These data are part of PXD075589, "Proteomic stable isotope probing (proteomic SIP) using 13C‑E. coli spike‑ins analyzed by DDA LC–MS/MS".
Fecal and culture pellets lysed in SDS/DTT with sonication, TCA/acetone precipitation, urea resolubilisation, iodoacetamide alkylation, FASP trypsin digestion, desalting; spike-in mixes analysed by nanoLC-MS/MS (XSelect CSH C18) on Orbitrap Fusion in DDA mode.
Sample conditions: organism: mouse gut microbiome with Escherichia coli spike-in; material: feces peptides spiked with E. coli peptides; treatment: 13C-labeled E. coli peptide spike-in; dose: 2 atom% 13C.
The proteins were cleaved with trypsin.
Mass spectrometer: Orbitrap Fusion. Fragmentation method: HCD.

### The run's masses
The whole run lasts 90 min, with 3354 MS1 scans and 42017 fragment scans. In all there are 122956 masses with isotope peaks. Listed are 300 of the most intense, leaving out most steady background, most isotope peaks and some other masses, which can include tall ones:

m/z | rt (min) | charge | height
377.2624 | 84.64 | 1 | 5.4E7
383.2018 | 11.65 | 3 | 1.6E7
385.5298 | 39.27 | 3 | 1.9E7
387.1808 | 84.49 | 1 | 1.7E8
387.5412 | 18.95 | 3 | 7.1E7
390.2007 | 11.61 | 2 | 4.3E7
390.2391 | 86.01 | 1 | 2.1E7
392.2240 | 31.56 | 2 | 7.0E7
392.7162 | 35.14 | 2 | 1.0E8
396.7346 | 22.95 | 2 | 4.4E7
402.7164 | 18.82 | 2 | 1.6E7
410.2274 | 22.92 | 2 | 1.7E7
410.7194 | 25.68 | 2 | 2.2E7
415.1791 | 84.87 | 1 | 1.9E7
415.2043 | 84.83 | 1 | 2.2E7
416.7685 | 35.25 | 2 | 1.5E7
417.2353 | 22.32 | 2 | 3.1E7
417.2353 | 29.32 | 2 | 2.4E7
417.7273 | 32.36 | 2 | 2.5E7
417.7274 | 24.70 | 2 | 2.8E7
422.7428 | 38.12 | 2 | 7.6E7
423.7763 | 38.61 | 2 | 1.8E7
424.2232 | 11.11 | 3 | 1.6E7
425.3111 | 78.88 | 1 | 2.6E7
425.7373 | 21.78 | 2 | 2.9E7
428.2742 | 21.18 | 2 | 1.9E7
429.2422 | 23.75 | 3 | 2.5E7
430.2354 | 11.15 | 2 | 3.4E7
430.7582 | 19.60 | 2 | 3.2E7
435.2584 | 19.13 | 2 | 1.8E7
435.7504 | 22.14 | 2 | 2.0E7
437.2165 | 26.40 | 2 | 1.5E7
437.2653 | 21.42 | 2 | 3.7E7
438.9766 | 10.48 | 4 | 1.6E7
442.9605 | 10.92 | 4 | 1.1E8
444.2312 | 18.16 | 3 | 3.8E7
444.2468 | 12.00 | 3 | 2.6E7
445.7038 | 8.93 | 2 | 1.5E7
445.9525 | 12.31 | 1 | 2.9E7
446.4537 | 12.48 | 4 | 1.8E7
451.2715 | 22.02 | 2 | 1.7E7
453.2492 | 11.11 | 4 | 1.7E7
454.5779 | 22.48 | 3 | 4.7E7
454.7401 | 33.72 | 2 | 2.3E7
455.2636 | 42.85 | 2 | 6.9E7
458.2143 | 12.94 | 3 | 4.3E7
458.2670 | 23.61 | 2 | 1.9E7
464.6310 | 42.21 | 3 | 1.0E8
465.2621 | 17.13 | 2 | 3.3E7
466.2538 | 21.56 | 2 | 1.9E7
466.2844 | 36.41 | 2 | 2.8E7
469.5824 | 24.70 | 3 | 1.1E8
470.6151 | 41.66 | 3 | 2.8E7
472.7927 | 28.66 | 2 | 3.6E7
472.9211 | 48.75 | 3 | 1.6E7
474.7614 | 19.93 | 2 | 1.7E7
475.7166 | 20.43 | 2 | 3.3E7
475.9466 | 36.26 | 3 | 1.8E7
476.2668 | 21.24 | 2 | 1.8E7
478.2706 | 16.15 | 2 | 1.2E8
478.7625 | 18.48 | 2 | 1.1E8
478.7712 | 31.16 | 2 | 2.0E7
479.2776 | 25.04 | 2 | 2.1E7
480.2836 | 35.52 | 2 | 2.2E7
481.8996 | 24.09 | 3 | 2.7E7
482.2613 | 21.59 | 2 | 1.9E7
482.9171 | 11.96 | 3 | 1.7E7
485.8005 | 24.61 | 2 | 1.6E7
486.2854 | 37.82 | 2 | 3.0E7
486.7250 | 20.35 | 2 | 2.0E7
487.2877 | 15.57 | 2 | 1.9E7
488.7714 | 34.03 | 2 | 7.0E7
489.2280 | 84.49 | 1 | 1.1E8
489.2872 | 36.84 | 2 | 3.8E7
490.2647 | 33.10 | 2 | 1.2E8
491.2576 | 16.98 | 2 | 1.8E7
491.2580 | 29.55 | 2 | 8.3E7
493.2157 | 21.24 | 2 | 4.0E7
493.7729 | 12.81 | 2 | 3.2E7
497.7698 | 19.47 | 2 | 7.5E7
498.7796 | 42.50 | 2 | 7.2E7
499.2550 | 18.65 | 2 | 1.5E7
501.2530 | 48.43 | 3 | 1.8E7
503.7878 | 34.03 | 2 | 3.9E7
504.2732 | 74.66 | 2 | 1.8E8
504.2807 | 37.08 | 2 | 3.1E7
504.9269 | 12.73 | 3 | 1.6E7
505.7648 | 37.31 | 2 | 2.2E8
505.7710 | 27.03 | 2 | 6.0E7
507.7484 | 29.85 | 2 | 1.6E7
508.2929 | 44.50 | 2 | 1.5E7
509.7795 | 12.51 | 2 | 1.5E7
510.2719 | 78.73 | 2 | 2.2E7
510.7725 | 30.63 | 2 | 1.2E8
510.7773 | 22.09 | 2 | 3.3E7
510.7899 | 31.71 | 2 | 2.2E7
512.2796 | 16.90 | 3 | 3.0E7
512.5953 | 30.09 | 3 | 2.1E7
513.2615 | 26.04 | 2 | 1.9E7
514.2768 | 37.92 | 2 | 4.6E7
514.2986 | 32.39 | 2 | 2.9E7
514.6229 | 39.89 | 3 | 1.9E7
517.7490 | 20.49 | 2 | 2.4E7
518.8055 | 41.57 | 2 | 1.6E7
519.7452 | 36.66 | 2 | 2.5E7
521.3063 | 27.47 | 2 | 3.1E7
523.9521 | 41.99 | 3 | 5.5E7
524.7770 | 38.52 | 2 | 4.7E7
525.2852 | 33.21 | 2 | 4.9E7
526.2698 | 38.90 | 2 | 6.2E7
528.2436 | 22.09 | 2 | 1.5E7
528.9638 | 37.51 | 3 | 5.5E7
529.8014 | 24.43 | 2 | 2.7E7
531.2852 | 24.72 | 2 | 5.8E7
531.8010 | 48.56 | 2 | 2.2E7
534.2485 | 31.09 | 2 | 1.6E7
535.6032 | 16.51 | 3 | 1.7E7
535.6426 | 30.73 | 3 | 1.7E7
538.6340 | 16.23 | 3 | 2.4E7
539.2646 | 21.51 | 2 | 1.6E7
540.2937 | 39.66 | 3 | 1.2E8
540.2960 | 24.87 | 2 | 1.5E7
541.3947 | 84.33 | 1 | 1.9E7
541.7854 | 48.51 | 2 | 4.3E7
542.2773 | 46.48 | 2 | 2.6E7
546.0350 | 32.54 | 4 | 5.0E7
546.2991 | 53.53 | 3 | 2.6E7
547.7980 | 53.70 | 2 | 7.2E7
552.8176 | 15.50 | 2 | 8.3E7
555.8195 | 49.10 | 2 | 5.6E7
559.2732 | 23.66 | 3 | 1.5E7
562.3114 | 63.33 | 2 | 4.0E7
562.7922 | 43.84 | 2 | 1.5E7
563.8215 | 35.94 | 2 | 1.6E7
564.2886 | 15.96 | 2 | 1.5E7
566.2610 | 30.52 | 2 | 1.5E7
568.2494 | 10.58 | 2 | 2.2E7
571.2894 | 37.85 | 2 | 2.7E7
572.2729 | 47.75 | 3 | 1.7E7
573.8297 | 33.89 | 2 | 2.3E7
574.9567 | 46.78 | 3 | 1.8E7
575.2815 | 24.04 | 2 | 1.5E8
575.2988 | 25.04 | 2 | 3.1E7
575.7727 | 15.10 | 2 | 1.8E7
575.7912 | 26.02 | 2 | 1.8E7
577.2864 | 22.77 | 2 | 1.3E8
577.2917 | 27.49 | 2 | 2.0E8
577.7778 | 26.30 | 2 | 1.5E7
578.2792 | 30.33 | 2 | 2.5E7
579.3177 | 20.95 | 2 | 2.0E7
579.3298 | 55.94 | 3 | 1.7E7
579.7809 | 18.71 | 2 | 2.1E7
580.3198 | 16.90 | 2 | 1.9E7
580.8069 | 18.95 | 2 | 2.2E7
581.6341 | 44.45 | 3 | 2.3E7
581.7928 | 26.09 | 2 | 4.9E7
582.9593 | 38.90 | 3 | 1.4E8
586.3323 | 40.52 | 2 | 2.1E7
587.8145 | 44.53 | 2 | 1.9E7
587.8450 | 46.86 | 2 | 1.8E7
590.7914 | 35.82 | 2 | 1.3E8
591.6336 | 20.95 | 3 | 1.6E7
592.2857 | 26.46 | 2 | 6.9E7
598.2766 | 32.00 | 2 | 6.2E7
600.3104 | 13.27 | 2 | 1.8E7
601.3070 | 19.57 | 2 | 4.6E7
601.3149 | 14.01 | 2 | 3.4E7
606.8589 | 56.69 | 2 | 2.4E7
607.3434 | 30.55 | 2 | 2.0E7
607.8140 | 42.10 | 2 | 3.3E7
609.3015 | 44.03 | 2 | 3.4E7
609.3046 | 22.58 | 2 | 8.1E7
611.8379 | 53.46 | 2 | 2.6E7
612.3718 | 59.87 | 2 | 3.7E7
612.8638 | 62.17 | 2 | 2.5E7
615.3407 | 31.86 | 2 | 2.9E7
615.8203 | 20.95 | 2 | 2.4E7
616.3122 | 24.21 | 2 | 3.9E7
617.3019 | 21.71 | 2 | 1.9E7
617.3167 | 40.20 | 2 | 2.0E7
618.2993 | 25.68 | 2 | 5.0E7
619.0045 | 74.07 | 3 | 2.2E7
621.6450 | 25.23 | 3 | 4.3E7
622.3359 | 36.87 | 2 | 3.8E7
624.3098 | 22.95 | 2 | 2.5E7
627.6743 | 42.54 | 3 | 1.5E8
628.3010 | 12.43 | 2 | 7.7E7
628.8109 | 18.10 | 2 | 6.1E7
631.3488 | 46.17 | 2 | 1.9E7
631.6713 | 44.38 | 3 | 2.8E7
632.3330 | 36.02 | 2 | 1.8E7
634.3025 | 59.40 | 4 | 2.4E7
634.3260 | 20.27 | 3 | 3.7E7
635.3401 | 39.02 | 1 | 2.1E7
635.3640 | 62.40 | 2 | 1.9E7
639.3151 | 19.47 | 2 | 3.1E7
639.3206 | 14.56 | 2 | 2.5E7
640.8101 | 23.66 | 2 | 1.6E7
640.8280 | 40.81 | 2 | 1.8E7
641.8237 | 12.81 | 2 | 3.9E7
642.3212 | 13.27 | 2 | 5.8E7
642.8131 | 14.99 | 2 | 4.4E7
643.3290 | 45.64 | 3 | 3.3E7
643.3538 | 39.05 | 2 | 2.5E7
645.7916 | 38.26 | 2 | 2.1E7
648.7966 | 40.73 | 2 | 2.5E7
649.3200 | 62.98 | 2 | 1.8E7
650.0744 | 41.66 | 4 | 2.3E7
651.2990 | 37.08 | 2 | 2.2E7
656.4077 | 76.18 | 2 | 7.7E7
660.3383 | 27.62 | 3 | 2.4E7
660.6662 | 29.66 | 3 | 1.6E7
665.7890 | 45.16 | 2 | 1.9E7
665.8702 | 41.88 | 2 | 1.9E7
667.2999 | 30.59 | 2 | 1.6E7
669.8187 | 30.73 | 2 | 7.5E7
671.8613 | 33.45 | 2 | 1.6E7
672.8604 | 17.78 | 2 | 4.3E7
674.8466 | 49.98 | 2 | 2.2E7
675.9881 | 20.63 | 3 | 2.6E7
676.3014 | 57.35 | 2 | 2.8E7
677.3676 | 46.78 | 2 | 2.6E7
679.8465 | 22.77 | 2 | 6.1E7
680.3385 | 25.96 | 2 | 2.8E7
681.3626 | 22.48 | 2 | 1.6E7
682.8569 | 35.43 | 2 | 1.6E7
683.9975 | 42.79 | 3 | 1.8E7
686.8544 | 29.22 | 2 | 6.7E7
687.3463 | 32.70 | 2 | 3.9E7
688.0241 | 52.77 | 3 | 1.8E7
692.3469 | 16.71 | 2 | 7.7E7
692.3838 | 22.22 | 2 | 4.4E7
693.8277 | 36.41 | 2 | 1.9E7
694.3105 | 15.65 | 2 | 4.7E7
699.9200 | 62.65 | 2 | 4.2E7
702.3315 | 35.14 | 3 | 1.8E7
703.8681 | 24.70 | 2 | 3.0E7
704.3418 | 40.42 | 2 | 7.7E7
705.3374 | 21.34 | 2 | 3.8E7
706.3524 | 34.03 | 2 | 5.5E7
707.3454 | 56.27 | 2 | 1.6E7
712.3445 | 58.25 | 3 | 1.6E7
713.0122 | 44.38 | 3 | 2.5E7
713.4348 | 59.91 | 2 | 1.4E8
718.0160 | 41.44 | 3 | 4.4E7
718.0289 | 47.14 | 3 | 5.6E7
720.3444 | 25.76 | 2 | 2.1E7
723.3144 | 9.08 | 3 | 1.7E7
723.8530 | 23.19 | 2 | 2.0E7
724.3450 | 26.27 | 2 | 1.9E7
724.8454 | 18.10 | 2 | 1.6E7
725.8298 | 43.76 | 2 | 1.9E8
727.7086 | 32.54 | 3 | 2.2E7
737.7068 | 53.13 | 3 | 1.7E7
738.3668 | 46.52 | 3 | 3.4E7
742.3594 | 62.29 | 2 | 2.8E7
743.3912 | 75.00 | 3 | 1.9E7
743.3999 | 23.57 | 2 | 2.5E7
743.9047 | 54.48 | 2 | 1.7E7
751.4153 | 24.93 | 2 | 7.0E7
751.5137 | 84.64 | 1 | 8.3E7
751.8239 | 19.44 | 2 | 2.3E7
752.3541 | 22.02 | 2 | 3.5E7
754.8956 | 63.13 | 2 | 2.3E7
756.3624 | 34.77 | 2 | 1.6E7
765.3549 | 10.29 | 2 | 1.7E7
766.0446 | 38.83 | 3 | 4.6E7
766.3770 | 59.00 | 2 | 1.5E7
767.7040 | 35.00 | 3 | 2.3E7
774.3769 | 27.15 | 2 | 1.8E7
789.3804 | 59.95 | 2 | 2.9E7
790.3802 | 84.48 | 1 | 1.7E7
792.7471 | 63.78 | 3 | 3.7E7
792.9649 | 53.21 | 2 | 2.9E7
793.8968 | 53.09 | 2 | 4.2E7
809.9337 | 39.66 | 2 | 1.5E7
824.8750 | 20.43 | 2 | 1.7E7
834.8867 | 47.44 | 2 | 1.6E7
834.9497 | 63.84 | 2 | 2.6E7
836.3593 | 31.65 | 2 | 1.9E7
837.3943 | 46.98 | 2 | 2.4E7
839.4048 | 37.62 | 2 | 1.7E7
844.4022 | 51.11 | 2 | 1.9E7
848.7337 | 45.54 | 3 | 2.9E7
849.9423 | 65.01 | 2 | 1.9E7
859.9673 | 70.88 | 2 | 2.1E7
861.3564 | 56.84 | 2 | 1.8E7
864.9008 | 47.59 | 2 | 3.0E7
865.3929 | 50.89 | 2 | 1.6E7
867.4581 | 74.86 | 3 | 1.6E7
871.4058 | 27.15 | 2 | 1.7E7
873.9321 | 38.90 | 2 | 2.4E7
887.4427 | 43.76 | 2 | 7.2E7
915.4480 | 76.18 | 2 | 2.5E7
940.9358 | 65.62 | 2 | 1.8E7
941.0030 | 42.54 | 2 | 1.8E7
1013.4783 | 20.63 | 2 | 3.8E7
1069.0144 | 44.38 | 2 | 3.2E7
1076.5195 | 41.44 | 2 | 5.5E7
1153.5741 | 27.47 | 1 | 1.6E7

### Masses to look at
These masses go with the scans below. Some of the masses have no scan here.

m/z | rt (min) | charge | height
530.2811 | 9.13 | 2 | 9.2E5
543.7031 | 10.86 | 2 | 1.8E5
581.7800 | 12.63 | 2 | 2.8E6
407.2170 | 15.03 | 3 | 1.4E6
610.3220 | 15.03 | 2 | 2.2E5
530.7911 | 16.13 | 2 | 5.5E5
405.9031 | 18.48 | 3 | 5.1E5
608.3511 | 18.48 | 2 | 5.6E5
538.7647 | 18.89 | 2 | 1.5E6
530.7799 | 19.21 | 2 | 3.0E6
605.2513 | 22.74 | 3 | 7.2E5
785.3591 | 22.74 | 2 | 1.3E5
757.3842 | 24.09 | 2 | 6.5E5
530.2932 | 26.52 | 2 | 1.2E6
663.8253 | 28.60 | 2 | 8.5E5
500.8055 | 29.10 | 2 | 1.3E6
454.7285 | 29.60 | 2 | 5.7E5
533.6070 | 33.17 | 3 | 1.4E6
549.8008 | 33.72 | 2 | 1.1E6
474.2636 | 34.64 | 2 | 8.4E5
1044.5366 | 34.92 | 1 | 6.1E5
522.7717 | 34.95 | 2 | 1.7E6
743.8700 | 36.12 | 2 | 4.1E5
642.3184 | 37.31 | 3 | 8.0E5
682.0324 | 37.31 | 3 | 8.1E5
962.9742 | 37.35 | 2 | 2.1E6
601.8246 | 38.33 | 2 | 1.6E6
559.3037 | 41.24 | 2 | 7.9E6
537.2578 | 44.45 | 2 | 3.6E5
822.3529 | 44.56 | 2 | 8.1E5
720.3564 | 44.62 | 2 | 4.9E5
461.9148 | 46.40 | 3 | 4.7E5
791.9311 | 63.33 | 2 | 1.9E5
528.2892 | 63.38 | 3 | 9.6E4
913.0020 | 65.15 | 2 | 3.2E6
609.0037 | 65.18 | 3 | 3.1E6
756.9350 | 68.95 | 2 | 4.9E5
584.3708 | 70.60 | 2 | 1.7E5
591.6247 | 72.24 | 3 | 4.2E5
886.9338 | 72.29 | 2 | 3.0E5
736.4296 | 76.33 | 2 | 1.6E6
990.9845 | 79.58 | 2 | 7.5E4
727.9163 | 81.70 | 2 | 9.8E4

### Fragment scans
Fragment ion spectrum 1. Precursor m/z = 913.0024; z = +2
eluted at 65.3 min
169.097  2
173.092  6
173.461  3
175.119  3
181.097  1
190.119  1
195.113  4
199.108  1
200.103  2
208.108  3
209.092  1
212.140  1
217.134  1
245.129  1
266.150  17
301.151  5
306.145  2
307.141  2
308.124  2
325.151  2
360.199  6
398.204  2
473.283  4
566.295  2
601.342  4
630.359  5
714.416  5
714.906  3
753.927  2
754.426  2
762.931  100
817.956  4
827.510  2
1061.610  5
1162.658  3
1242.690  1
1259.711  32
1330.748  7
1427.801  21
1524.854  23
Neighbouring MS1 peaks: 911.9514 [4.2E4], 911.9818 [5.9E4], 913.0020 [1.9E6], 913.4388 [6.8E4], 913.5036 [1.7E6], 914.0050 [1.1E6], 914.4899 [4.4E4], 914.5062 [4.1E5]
Top hit: TAQPPAPTFSLLQIGQR [firm]
Explained peaks: 169.097 [internal PA] | 173.092 [b2] | 175.119 [y1] | 181.097 [internal PT-18] | 195.113 [internal PP] | 199.108 [internal PT] | 200.103 [internal AQ] | 266.150 [internal PPA] | 301.151 [b3] | 360.199 [y3] | 398.204 [b4] | 473.283 [y4] | 566.295 [b6] | 601.342 [y5] | 630.359 [y11^2] | 753.927 [y14-18^2] | 754.426 [y14-18^2 M+1] | 762.931 [y14^2] | 817.956 [y15-18^2] | 827.510 [y7] | 1061.610 [y9] | 1162.658 [y10] | 1242.690 [y11-17] | 1259.711 [y11] | 1330.748 [y12] | 1427.801 [y13] | 1524.854 [y14]

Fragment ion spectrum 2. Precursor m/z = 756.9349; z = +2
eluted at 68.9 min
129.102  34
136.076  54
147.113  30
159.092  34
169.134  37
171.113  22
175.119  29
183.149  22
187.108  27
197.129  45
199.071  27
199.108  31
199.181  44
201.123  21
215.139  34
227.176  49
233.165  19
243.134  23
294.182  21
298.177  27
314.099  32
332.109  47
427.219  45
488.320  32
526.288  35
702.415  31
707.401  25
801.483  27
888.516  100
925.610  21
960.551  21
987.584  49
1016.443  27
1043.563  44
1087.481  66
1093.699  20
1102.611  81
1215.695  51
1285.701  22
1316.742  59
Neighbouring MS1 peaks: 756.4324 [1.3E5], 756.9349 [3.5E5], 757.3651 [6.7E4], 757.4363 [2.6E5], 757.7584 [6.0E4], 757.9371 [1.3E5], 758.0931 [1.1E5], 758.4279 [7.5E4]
Top hit: not identified

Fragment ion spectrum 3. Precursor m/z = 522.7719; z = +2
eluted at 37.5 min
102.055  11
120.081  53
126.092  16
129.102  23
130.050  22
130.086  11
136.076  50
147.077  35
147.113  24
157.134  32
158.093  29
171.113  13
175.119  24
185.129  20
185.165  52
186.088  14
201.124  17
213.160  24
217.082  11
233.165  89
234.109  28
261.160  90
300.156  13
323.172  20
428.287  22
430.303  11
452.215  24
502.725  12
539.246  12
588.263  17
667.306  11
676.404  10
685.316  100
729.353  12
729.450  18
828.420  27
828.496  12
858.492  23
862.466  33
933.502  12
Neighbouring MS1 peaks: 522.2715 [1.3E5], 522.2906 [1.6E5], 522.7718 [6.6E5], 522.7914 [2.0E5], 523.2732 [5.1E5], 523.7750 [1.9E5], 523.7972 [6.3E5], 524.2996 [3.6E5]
Top hit: FLVPPQESQ [firm]
Explained peaks: 102.055 [immonium E] | 120.081 [immonium F] | 130.050 [y1-17] | 147.077 [y1] | 185.165 [internal LV-28] | 213.160 [internal LV] | 217.082 [y2-17] | 233.165 [a2] | 234.109 [y2] | 261.160 [b2] | 323.172 [internal PPQ] | 452.215 [internal PPQE] | 539.246 [internal PPQES] | 588.263 [y5] | 667.306 [y6-18] | 685.316 [y6]

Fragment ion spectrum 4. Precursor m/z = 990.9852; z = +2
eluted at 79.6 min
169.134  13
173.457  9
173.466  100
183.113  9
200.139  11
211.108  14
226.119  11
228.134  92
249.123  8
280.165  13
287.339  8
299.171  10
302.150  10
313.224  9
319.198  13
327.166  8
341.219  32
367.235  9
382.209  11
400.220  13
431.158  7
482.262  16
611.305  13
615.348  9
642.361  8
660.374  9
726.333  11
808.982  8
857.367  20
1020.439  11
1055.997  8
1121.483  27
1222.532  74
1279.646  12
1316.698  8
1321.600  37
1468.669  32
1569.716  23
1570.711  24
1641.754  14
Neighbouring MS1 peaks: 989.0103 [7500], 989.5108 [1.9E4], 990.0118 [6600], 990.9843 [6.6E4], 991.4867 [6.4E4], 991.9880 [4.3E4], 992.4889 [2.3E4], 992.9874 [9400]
Top hit: unidentified

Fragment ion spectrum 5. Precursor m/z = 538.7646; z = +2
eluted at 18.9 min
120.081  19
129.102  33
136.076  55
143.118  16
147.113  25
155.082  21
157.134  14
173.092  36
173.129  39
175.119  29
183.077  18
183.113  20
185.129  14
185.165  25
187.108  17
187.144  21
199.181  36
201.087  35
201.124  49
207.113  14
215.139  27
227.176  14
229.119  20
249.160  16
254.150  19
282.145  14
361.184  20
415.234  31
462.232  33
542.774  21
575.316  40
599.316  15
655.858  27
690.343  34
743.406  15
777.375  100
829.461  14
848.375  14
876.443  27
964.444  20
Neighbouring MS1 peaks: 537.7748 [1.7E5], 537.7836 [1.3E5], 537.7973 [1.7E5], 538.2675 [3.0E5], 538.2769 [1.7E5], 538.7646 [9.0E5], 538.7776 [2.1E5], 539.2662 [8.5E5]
Top hit: EAVSDLTGER [firm]
Explained peaks: 173.092 [a2] | 175.119 [y1] | 183.077 [b2-18] | 201.087 [b2] | 282.145 [b3-18] | 361.184 [y3] | 462.232 [y4] | 575.316 [y5] | 690.343 [y6] | 777.375 [y7] | 876.443 [y8]

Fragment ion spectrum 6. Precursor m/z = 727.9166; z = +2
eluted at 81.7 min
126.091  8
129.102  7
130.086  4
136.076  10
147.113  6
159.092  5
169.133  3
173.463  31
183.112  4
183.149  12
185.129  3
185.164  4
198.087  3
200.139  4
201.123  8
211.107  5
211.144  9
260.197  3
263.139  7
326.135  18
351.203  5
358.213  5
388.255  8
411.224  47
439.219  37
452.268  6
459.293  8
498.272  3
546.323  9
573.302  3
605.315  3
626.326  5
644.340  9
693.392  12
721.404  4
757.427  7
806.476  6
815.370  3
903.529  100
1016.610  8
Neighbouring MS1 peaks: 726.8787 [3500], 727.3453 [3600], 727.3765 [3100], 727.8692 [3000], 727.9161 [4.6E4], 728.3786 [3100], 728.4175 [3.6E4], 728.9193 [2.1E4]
Top hit: (pyro)-QVDLLPLFSAGALK [firm]
Explained peaks: 129.102 [y1-18] | 130.086 [y1-17] | 147.113 [y1] | 183.112 [a2] | 183.149 [internal LP-28] | 185.129 [internal AL] | 211.107 [b2] | 211.144 [internal LP] | 260.197 [y2] | 326.135 [b3] | 358.213 [internal PLF] | 388.255 [y4] | 411.224 [a4] | 439.219 [b4] | 452.268 [y9^2] | 459.293 [y5] | 546.323 [y6] | 573.302 [internal PLFSAG] | 693.392 [y7] | 806.476 [y8] | 903.529 [y9] | 1016.610 [y10]

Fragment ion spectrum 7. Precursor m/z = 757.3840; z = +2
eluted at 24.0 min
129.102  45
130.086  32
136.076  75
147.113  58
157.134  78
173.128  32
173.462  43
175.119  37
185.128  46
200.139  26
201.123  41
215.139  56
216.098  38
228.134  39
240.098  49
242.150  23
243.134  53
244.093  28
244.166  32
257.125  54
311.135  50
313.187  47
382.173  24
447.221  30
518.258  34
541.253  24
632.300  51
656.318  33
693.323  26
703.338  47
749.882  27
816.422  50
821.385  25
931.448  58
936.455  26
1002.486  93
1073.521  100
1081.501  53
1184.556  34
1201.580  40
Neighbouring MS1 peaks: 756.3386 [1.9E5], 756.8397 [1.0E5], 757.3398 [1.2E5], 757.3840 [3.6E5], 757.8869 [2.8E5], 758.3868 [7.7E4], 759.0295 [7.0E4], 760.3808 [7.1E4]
Top hit: ALQQAADLANANADK [firm]
Explained peaks: 129.102 [y1-18] | 130.086 [y1-17] | 147.113 [y1] | 157.134 [a2] | 185.128 [b2] | 242.150 [internal LQ] | 257.125 [internal QQ] | 313.187 [b3] | 447.221 [y4] | 518.258 [y5] | 632.300 [y6] | 656.318 [y13-18^2] | 703.338 [y7] | 816.422 [y8] | 931.448 [y9] | 1002.486 [y10] | 1073.521 [y11] | 1184.556 [y12-17] | 1201.580 [y12]

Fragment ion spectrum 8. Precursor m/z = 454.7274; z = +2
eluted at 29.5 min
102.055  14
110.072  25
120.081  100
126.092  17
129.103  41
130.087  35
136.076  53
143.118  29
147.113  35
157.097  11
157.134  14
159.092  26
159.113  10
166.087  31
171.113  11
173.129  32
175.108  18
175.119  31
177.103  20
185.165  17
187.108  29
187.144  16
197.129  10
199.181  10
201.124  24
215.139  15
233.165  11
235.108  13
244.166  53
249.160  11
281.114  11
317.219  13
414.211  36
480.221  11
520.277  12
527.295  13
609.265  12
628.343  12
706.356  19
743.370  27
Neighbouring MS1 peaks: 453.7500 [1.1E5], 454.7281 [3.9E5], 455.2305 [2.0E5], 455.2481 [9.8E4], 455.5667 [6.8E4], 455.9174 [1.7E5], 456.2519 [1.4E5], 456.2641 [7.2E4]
Top hit: no peptide assigned

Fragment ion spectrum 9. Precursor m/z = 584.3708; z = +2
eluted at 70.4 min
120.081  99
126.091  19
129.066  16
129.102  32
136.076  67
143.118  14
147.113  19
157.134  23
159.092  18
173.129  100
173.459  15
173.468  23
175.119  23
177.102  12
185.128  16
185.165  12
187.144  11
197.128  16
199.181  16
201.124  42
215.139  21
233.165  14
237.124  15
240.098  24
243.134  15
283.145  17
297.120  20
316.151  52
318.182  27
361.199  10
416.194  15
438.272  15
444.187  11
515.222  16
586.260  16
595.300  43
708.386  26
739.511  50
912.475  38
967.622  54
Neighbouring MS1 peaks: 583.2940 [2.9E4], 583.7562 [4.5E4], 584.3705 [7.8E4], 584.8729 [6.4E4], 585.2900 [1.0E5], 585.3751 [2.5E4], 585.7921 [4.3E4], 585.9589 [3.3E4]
Top hit: TVDLPVIGIIK [good]
Explained peaks: 129.102 [y1-18] | 147.113 [y1] | 173.129 [a2] | 201.124 [b2] | 316.151 [b3] | 739.511 [y7] | 967.622 [y9]

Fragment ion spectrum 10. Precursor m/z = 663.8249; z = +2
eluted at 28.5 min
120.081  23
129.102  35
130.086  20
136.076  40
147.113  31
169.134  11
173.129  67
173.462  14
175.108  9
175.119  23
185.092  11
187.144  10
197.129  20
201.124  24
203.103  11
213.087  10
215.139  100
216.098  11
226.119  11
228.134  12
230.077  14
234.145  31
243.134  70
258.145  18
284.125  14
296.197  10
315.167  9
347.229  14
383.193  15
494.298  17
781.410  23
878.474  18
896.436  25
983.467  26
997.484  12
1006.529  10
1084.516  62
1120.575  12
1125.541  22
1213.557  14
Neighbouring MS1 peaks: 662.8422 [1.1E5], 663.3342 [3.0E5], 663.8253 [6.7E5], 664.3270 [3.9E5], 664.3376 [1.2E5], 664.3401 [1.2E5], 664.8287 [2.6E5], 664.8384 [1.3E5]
Top hit: LETSDGTEFISK [firm]
Explained peaks: 120.081 [immonium F] | 129.102 [y1-18] | 130.086 [y1-17] | 147.113 [y1] | 173.129 [internal IS-28] | 201.124 [internal IS] | 215.139 [a2] | 234.145 [y2] | 243.134 [b2] | 347.229 [y3] | 494.298 [y4] | 781.410 [y7] | 896.436 [y8] | 983.467 [y9] | 1084.516 [y10] | 1213.557 [y11]

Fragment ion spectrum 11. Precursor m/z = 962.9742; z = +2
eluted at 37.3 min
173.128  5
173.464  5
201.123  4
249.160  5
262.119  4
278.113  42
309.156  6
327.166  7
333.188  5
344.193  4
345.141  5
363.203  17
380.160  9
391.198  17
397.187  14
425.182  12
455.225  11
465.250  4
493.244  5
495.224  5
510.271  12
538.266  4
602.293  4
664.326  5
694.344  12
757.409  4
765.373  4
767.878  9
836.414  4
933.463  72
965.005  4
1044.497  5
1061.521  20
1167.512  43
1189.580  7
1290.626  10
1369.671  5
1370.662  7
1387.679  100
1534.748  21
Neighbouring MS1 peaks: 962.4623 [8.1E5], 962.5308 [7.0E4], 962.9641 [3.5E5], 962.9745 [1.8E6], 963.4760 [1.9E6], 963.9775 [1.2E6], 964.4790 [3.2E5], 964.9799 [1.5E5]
Top hit: GGYIFPTQQPATTTEASR [firm]
Explained peaks: 278.113 [b3] | 309.156 [internal PTQ-18] | 327.166 [internal PTQ] | 333.188 [y3] | 363.203 [a4] | 391.198 [b4] | 455.225 [internal PTQQ] | 510.271 [a5] | 538.266 [b5] | 664.326 [y6] | 694.344 [y13^2] | 765.373 [y7] | 767.878 [y14^2] | 836.414 [y8] | 933.463 [y9] | 1044.497 [y10-17] | 1061.521 [y10] | 1189.580 [y11] | 1290.626 [y12] | 1369.671 [y13-18] | 1370.662 [y13-17] | 1387.679 [y13] | 1534.748 [y14]

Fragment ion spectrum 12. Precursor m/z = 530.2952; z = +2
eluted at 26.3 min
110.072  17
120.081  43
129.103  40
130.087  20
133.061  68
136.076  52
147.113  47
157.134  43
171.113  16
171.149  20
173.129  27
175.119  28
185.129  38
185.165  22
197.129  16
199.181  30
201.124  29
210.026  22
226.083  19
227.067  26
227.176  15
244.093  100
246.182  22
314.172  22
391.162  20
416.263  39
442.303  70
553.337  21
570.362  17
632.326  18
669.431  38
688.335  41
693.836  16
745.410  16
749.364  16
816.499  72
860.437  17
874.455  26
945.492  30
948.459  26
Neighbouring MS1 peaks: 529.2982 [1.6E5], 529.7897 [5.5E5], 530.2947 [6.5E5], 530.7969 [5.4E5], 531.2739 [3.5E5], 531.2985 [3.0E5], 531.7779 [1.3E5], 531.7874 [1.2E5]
Top hit: DQFVQPVVK [good]
Explained peaks: 120.081 [immonium F] | 129.103 [y1-18] | 130.087 [y1-17] | 147.113 [y1] | 197.129 [internal PV] | 226.083 [b2-18] | 227.067 [b2-17] | 244.093 [b2] | 246.182 [y2] | 391.162 [b3] | 442.303 [y4] | 553.337 [y5-17] | 570.362 [y5] | 669.431 [y6] | 816.499 [y7]

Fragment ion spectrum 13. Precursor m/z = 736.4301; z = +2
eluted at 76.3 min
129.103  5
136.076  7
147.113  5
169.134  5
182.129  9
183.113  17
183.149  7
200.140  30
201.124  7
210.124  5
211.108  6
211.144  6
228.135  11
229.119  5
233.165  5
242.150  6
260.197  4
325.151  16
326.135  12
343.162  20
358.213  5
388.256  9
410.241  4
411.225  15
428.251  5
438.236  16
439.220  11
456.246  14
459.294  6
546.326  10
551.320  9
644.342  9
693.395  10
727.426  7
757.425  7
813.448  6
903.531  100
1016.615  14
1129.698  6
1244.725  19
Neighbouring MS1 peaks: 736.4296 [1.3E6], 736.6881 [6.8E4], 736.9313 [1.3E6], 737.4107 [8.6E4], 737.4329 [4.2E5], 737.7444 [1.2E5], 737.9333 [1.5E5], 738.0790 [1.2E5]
Compared with scan 6, this peptide measures about 17.03 Da heavier. The peaks in common include that scan's y1, y2, y4, y5, y6, y7, y9 and y10. Shifted by that mass: that scan's b2 to 228.135, b3 to 343.162, b4 to 456.246.
Top hit: QVDLLPLFSAGALK [firm]
Explained peaks: 129.103 [y1-18] | 147.113 [y1] | 183.149 [internal LP-28] | 200.140 [a2] | 201.124 [internal DL-28] | 210.124 [b2-18] | 211.108 [b2-17] | 211.144 [internal LP] | 228.135 [b2] | 229.119 [internal DL] | 242.150 [internal GAL] | 260.197 [y2] | 325.151 [b3-18] | 326.135 [b3-17] | 343.162 [b3] | 358.213 [internal PLF] | 388.256 [y4] | 428.251 [a4] | 438.236 [b4-18] | 439.220 [b4-17] | 456.246 [b4] | 459.294 [y5] | 546.326 [y6] | 551.320 [b5-18] | 693.395 [y7] | 727.426 [parent-18^2] | 903.531 [y9] | 1016.615 [y10] | 1129.698 [y11] | 1244.725 [y12]

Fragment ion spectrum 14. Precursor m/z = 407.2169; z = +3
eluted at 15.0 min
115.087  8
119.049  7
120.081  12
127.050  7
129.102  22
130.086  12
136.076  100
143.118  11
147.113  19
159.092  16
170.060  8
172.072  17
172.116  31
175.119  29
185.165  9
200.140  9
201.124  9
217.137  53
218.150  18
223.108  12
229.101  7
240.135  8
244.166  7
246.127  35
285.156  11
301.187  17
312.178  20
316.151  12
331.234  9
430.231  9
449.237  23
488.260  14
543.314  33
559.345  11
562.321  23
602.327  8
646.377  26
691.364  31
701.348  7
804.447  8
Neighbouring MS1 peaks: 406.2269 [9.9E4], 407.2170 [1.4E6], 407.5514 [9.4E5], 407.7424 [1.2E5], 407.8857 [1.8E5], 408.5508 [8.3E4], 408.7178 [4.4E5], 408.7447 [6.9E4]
Top hit: MIGNIELHHR [firm]
Explained peaks: 175.119 [y1] | 217.137 [a2] | 285.156 [internal IGN] | 312.178 [y2] | 449.237 [y3] | 488.260 [y8^2] | 562.321 [y4] | 691.364 [y5] | 804.447 [y6]

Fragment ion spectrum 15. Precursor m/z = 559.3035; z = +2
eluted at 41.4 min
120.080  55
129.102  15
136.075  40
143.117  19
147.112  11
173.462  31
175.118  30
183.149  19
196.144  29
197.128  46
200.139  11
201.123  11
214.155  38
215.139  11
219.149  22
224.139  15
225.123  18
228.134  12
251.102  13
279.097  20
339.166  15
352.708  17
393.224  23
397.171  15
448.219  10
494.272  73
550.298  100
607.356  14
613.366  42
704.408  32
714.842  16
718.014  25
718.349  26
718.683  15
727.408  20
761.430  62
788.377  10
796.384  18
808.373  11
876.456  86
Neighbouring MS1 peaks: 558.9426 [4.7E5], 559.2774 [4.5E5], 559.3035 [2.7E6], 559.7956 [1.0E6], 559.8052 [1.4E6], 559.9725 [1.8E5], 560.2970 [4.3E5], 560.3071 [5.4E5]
Top hit: QLDGPITAFR [firm]
Explained peaks: 120.080 [immonium F] | 175.118 [y1] | 197.128 [internal IT-18] | 214.155 [a2] | 215.139 [internal IT] | 224.139 [b2-18] | 225.123 [b2-17] | 339.166 [b3-18] | 352.708 [y6^2] | 393.224 [y3] | 397.171 [b4-17] | 494.272 [y4] | 550.298 [parent-18^2] | 607.356 [y5] | 704.408 [y6] | 761.430 [y7] | 876.456 [y8]

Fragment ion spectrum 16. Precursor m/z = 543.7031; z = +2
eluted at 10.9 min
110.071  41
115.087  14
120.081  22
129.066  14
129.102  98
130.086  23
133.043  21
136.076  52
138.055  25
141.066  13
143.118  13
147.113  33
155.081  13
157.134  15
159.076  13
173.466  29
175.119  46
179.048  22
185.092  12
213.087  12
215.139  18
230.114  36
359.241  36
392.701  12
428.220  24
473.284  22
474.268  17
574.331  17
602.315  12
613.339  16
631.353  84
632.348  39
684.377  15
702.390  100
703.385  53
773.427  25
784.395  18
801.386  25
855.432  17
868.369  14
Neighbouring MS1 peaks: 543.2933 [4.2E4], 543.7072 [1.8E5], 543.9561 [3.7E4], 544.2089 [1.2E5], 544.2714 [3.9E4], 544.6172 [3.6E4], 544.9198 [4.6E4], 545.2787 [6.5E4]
Top hit: AGC(cam)NDKFDC(cam) [good]
Explained peaks: 120.081 [immonium F] | 129.066 [b2] | 133.043 [immonium C(cam)] | 179.048 [y1]

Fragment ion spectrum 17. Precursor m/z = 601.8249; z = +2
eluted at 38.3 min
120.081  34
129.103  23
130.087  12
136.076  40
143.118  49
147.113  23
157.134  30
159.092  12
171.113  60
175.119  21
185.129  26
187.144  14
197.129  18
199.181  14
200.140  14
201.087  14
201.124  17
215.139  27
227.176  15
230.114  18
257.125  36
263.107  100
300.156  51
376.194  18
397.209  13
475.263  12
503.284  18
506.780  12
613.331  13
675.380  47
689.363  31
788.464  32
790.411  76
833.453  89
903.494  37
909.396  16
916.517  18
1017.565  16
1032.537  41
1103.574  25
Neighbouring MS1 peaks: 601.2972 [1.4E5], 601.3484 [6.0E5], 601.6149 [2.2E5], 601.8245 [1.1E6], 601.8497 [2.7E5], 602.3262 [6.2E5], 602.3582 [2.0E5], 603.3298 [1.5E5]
Top hit: VAEITWEQVK [firm]
Explained peaks: 129.103 [y1-18] | 130.087 [y1-17] | 143.118 [a2] | 147.113 [y1] | 159.092 [immonium W] | 171.113 [b2] | 300.156 [b3] | 503.284 [y4] | 689.363 [y5] | 790.411 [y6] | 903.494 [y7] | 1032.537 [y8] | 1103.574 [y9]

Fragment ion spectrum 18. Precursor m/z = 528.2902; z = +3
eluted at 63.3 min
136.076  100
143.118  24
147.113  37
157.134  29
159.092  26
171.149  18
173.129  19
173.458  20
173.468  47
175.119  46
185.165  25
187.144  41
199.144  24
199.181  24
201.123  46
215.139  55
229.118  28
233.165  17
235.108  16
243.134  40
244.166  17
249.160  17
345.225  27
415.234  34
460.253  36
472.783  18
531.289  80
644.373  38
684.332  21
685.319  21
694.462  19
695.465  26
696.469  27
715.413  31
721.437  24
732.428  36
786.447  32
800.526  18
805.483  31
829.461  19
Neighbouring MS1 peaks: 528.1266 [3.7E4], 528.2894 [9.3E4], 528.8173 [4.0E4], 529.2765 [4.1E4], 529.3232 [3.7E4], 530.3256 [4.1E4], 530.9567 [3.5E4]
Top hit: VVGQNDAIAAIADAVR [firm]
Explained peaks: 171.149 [a2] | 175.119 [y1] | 199.144 [b2] | 345.225 [y3] | 460.253 [y4] | 531.289 [y5] | 644.373 [y6] | 684.332 [b7] | 715.413 [y7] | 786.447 [y8]

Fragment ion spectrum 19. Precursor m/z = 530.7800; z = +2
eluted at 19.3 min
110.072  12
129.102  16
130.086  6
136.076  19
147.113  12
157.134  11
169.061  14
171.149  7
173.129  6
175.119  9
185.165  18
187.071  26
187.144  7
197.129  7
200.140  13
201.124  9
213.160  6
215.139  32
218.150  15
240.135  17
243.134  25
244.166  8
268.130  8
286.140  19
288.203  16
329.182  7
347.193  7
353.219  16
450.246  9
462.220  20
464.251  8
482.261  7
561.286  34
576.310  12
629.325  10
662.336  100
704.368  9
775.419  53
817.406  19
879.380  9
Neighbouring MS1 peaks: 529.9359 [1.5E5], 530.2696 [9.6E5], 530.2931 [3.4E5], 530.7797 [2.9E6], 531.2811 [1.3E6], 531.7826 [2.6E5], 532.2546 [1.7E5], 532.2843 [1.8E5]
Top hit: EGVITVDEAK [firm]
Explained peaks: 129.102 [y1-18] | 130.086 [y1-17] | 147.113 [y1] | 169.061 [b2-18] | 185.165 [internal VI-28] | 187.071 [b2] | 187.144 [internal IT-28] | 197.129 [internal IT-18] | 200.140 [y2-18] | 201.124 [y2-17] | 213.160 [internal VI] | 215.139 [internal IT] | 218.150 [y2] | 268.130 [b3-18] | 286.140 [b3] | 329.182 [y3-18] | 347.193 [y3] | 462.220 [y4] | 482.261 [b5-18] | 561.286 [y5] | 662.336 [y6] | 775.419 [y7]

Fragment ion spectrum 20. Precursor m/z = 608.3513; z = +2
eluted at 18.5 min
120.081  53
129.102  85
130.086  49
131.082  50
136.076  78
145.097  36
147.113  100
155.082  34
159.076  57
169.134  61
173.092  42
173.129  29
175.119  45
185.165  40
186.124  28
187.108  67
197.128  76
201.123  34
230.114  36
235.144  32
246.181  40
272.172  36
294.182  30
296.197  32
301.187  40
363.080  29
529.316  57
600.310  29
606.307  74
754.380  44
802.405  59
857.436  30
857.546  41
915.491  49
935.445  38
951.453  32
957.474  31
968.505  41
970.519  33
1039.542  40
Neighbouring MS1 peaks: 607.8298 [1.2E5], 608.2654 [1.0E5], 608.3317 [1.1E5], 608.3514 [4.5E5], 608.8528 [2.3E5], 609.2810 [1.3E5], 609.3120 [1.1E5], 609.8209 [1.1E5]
Top hit: SAAEADKLAIVK [firm]
Explained peaks: 129.102 [y1-18] | 130.086 [y1-17] | 131.082 [a2] | 147.113 [y1] | 159.076 [b2] | 230.114 [b3] | 246.181 [y2] | 529.316 [y10^2] | 857.436 [b9] | 857.546 [y8] | 970.519 [b10]

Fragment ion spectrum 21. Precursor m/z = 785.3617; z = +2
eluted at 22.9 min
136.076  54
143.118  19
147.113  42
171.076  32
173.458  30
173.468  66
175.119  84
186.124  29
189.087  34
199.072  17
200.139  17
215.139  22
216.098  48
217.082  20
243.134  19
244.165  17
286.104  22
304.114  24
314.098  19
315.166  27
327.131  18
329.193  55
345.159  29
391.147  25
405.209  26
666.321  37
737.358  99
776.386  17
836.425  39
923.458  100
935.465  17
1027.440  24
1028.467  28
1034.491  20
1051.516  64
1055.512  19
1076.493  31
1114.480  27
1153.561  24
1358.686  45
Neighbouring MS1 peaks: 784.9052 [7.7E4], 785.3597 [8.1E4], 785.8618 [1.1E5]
Top hit: STDSQQSVANFTER [firm]
Explained peaks: 171.076 [b2-18] | 175.119 [y1] | 189.087 [b2] | 199.072 [internal TD-18] | 216.098 [internal SQ] | 217.082 [internal TD] | 286.104 [b3-18] | 304.114 [b3] | 315.166 [internal QSV] | 391.147 [b4] | 405.209 [y3] | 666.321 [y5] | 737.358 [y6] | 836.425 [y7] | 923.458 [y8] | 1034.491 [y9-17] | 1051.516 [y9]

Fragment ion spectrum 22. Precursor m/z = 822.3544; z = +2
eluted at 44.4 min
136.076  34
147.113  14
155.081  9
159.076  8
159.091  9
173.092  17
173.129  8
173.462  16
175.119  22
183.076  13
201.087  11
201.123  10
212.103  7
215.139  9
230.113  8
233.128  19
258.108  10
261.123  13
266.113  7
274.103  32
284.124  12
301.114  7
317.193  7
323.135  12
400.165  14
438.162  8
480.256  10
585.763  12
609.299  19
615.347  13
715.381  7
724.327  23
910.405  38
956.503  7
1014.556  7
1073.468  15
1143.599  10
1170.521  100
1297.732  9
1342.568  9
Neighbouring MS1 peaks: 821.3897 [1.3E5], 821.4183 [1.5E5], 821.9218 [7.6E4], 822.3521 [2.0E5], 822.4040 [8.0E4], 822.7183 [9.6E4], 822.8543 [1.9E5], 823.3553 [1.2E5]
Top hit: EATGDPYWDEYAAR [firm]
Explained peaks: 136.076 [immonium Y] | 159.076 [internal TG] | 159.091 [immonium W] | 173.092 [a2] | 175.119 [y1] | 183.076 [b2-18] | 201.087 [b2] | 212.103 [internal ATG-18] | 230.113 [internal ATG] | 233.128 [internal PY-28] | 261.123 [internal PY] | 274.103 [internal TGD] | 284.124 [b3-18] | 317.193 [y3] | 480.256 [y4] | 585.763 [y9^2] | 609.299 [y5] | 724.327 [y6] | 910.405 [y7] | 1073.468 [y8] | 1170.521 [y9] | 1342.568 [y11]

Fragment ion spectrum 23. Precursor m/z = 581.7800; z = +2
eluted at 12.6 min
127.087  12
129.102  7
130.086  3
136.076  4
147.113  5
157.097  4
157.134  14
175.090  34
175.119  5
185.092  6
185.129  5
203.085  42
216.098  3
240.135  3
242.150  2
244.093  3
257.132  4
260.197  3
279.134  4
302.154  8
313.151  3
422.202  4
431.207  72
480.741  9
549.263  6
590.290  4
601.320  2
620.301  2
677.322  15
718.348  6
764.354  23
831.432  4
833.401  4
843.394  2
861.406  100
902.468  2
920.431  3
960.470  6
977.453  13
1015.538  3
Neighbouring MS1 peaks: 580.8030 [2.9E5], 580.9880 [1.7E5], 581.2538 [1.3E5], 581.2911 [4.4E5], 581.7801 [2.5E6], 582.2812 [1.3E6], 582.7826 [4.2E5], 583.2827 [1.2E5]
Top hit: AMVPSGASTGER [firm]
Explained peaks: 157.097 [internal PS-28] | 175.090 [a2] | 175.119 [y1] | 185.092 [internal PS] | 203.085 [b2] | 216.098 [internal SGA] | 302.154 [b3] | 313.151 [internal PSGA] | 422.202 [y9-18^2] | 431.207 [y9^2] | 480.741 [y10^2] | 549.263 [y5] | 620.301 [y6] | 677.322 [y7] | 764.354 [y8] | 843.394 [y9-18] | 861.406 [y9] | 960.470 [y10]

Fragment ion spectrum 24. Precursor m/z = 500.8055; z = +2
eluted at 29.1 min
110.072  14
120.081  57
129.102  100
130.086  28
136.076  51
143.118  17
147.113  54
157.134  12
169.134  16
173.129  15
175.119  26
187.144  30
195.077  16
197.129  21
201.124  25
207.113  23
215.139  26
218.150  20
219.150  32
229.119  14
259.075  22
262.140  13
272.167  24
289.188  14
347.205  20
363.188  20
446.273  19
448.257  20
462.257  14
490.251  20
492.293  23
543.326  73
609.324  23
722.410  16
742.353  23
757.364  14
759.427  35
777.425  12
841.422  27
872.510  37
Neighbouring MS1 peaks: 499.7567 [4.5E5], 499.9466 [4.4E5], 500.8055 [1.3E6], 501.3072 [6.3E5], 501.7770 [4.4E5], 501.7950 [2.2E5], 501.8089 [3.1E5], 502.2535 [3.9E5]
Top hit: KLEDLLAAK [firm]
Explained peaks: 129.102 [y1-18] | 130.086 [y1-17] | 147.113 [y1] | 201.124 [y2-17] | 218.150 [y2] | 289.188 [y3] | 492.293 [parent-17^2] | 759.427 [y7] | 872.510 [y8]

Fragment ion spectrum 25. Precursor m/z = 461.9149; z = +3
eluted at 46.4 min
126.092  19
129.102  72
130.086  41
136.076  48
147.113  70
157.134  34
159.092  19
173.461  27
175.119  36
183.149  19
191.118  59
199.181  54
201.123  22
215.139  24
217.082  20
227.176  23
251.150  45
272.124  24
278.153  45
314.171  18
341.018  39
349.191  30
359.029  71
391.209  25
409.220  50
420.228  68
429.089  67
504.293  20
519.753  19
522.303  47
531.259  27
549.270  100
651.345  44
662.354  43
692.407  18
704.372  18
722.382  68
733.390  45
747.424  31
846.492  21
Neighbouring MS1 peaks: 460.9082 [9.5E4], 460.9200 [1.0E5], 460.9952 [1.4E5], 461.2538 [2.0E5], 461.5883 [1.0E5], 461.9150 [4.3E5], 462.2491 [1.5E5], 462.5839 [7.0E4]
Top hit: IHGTLEALEAAMK [firm]
Explained peaks: 129.102 [y1-18] | 130.086 [y1-17] | 147.113 [y1] | 215.139 [internal TL] | 251.150 [b2] | 272.124 [internal EAA] | 278.153 [y2] | 314.171 [internal LEA] | 349.191 [y3] | 391.209 [b4-18] | 409.220 [b4] | 420.228 [y4] | 504.293 [b5-18] | 522.303 [b5] | 531.259 [y5-18] | 549.270 [y5] | 651.345 [b6] | 662.354 [y6] | 704.372 [b7-18] | 722.382 [b7] | 733.390 [y7]

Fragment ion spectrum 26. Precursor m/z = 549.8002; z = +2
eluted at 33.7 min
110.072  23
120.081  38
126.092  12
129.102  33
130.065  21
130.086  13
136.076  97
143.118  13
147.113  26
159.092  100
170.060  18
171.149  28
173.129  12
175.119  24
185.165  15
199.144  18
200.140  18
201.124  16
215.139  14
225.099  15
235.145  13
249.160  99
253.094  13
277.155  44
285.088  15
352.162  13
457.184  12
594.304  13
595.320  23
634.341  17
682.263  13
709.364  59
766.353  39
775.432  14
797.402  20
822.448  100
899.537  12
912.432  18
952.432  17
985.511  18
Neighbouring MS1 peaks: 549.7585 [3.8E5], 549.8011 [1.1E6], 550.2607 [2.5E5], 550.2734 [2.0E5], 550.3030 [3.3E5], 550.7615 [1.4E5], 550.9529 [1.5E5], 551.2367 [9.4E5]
Top hit: LYLNSAVYR [firm]
Explained peaks: 136.076 [immonium Y] | 175.119 [y1] | 249.160 [a2] | 277.155 [b2] | 595.320 [y5] | 709.364 [y6] | 822.448 [y7] | 985.511 [y8]

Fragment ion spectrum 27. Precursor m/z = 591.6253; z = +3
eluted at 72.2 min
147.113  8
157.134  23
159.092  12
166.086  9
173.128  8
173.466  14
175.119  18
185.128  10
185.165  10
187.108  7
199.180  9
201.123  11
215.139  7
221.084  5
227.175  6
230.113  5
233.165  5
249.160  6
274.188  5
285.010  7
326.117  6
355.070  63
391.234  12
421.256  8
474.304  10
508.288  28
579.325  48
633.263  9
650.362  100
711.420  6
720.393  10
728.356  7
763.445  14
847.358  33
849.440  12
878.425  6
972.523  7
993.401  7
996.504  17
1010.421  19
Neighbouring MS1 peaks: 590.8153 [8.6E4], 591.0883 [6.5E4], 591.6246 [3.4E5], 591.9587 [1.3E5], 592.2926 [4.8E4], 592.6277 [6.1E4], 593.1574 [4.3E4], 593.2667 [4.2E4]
Top hit: FGAQNDVDYIAASFVR [firm]
Explained peaks: 175.119 [y1] | 230.113 [internal AAS] | 274.188 [y2] | 421.256 [y3] | 508.288 [y4] | 579.325 [y5] | 633.263 [b6] | 650.362 [y6] | 763.445 [y7] | 847.358 [b8] | 993.401 [b9-17] | 1010.421 [b9]
Further peaks fit a co-eluting peptide: ALFETLDPFK (2+), giving 147.113 [y1] | 185.128 [b2] | 391.234 [y3] | 720.393 [y6] | 849.440 [y7] | 996.504 [y8]

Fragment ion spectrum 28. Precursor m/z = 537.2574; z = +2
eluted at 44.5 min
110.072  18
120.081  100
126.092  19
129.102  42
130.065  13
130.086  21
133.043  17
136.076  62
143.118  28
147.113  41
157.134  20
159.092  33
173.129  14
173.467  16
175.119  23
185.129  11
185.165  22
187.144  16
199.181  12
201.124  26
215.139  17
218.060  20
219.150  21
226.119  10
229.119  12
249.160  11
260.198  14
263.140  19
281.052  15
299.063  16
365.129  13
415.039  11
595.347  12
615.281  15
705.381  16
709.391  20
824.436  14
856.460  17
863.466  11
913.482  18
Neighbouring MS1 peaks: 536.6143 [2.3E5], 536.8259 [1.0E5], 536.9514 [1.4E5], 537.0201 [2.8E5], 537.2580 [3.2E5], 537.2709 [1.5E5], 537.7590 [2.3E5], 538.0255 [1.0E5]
Top hit: C(cam)GFNFTSLK [firm]
Explained peaks: 120.081 [immonium F] | 129.102 [y1-18] | 130.086 [y1-17] | 133.043 [a1] | 147.113 [y1] | 218.060 [b2] | 260.198 [y2] | 365.129 [b3] | 595.347 [y5] | 709.391 [y6] | 856.460 [y7] | 913.482 [y8]

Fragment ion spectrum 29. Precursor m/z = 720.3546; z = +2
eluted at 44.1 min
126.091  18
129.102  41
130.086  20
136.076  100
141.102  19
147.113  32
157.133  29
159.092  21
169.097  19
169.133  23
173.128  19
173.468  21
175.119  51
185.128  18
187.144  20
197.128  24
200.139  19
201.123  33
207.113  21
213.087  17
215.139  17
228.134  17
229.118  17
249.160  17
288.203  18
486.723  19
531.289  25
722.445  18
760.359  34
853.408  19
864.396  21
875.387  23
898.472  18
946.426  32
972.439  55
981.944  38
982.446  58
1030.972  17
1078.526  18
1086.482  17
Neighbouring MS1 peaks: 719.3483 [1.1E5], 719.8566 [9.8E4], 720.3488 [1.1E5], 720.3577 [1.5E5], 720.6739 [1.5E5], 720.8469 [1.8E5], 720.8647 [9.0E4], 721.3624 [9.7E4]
Top hit: not identified

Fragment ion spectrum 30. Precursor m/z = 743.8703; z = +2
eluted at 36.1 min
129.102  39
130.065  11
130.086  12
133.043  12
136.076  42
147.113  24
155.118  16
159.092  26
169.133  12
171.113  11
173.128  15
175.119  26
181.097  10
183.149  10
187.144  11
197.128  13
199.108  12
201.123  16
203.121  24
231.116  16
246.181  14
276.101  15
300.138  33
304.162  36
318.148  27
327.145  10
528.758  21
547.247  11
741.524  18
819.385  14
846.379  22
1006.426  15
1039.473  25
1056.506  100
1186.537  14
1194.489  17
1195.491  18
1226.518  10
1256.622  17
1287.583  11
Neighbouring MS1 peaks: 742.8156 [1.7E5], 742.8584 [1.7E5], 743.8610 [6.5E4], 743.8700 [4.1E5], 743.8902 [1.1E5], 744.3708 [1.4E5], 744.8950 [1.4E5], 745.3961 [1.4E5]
Top hit: VMSLPLNENDQAR [good]
Explained peaks: 175.119 [y1] | 203.121 [a2] | 231.116 [b2] | 300.138 [b3-18] | 318.148 [b3] | 528.758 [y9^2] | 1039.473 [y9-17] | 1056.506 [y9] | 1256.622 [y11]

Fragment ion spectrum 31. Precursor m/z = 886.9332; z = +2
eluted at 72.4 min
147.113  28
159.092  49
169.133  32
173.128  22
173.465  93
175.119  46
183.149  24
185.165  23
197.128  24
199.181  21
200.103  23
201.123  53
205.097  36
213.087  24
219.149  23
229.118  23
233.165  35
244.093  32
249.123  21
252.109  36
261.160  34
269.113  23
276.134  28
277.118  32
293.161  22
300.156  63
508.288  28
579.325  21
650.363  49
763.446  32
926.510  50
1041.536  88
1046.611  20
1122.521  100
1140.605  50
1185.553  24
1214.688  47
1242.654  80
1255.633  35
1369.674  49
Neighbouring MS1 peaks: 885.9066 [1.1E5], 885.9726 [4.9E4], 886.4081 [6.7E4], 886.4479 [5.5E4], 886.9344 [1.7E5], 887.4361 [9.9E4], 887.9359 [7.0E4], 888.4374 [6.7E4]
Same neutral mass as scan 27, at another charge and at about the same time. Recurring here: scan 27's y1, y4, y5, y6 and y7.
Top hit: FGAQNDVDYIAASFVR [firm]
Explained peaks: 175.119 [y1] | 205.097 [b2] | 276.134 [b3] | 508.288 [y4] | 579.325 [y5] | 650.363 [y6] | 763.446 [y7] | 926.510 [y8] | 1041.536 [y9] | 1140.605 [y10] | 1255.633 [y11] | 1369.674 [y12]

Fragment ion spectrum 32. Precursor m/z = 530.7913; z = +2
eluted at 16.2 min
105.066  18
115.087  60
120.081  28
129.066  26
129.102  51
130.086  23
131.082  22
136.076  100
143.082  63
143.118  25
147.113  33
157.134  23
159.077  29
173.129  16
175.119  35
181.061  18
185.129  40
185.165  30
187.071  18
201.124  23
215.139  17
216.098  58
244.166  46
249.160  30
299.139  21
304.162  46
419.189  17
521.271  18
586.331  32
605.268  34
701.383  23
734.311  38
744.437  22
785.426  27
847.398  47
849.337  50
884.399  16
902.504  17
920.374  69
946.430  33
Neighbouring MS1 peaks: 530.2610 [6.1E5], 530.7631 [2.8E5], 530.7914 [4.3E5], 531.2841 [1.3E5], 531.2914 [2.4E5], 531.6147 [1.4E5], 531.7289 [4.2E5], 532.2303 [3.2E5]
Top hit: SAGTSAQILGR [good]
Explained peaks: 131.082 [a2] | 159.077 [b2] | 175.119 [y1] | 216.098 [b3] | 299.139 [b4-18] | 744.437 [y7] | 902.504 [y9]
Further peaks fit a co-eluting peptide: AAADEWDER (2+), giving 143.082 [b2] | 304.162 [y2] | 419.189 [y3] | 605.268 [y4] | 734.311 [y5] | 849.337 [y6] | 920.374 [y7]

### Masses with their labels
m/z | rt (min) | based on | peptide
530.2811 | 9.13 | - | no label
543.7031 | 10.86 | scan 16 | AGC(cam)NDKFDC(cam)
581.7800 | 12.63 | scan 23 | AMVPSGASTGER
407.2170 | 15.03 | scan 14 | MIGNIELHHR
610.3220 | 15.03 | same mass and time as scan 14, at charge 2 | MIGNIELHHR
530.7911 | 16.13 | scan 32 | SAGTSAQILGR
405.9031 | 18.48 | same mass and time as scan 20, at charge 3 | SAAEADKLAIVK
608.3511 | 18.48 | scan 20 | SAAEADKLAIVK
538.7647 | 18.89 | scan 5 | EAVSDLTGER
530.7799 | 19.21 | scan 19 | EGVITVDEAK
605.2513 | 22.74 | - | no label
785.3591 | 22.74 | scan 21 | STDSQQSVANFTER
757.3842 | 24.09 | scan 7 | ALQQAADLANANADK
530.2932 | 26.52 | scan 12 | DQFVQPVVK
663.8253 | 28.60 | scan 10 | LETSDGTEFISK
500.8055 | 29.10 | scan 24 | KLEDLLAAK
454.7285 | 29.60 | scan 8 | no label
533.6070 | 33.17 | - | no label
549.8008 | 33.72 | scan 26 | LYLNSAVYR
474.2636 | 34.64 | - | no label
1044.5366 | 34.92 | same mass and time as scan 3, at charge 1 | FLVPPQESQ
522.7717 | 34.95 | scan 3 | FLVPPQESQ
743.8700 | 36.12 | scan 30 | VMSLPLNENDQAR
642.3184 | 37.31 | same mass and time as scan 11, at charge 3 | GGYIFPTQQPATTTEASR
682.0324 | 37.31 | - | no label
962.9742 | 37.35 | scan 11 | GGYIFPTQQPATTTEASR
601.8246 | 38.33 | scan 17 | VAEITWEQVK
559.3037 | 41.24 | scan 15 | QLDGPITAFR
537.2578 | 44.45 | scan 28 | C(cam)GFNFTSLK
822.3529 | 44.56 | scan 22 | EATGDPYWDEYAAR
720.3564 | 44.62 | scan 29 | no label
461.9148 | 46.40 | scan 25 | IHGTLEALEAAMK
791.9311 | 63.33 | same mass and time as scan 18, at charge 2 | VVGQNDAIAAIADAVR
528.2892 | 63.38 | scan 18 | VVGQNDAIAAIADAVR
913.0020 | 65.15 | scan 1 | TAQPPAPTFSLLQIGQR
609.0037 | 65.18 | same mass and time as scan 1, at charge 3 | TAQPPAPTFSLLQIGQR
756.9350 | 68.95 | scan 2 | no label
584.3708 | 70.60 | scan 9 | TVDLPVIGIIK
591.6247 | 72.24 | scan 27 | FGAQNDVDYIAASFVR
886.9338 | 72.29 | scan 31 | FGAQNDVDYIAASFVR
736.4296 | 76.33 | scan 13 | QVDLLPLFSAGALK
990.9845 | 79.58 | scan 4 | no label
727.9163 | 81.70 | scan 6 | (pyro)-QVDLLPLFSAGALK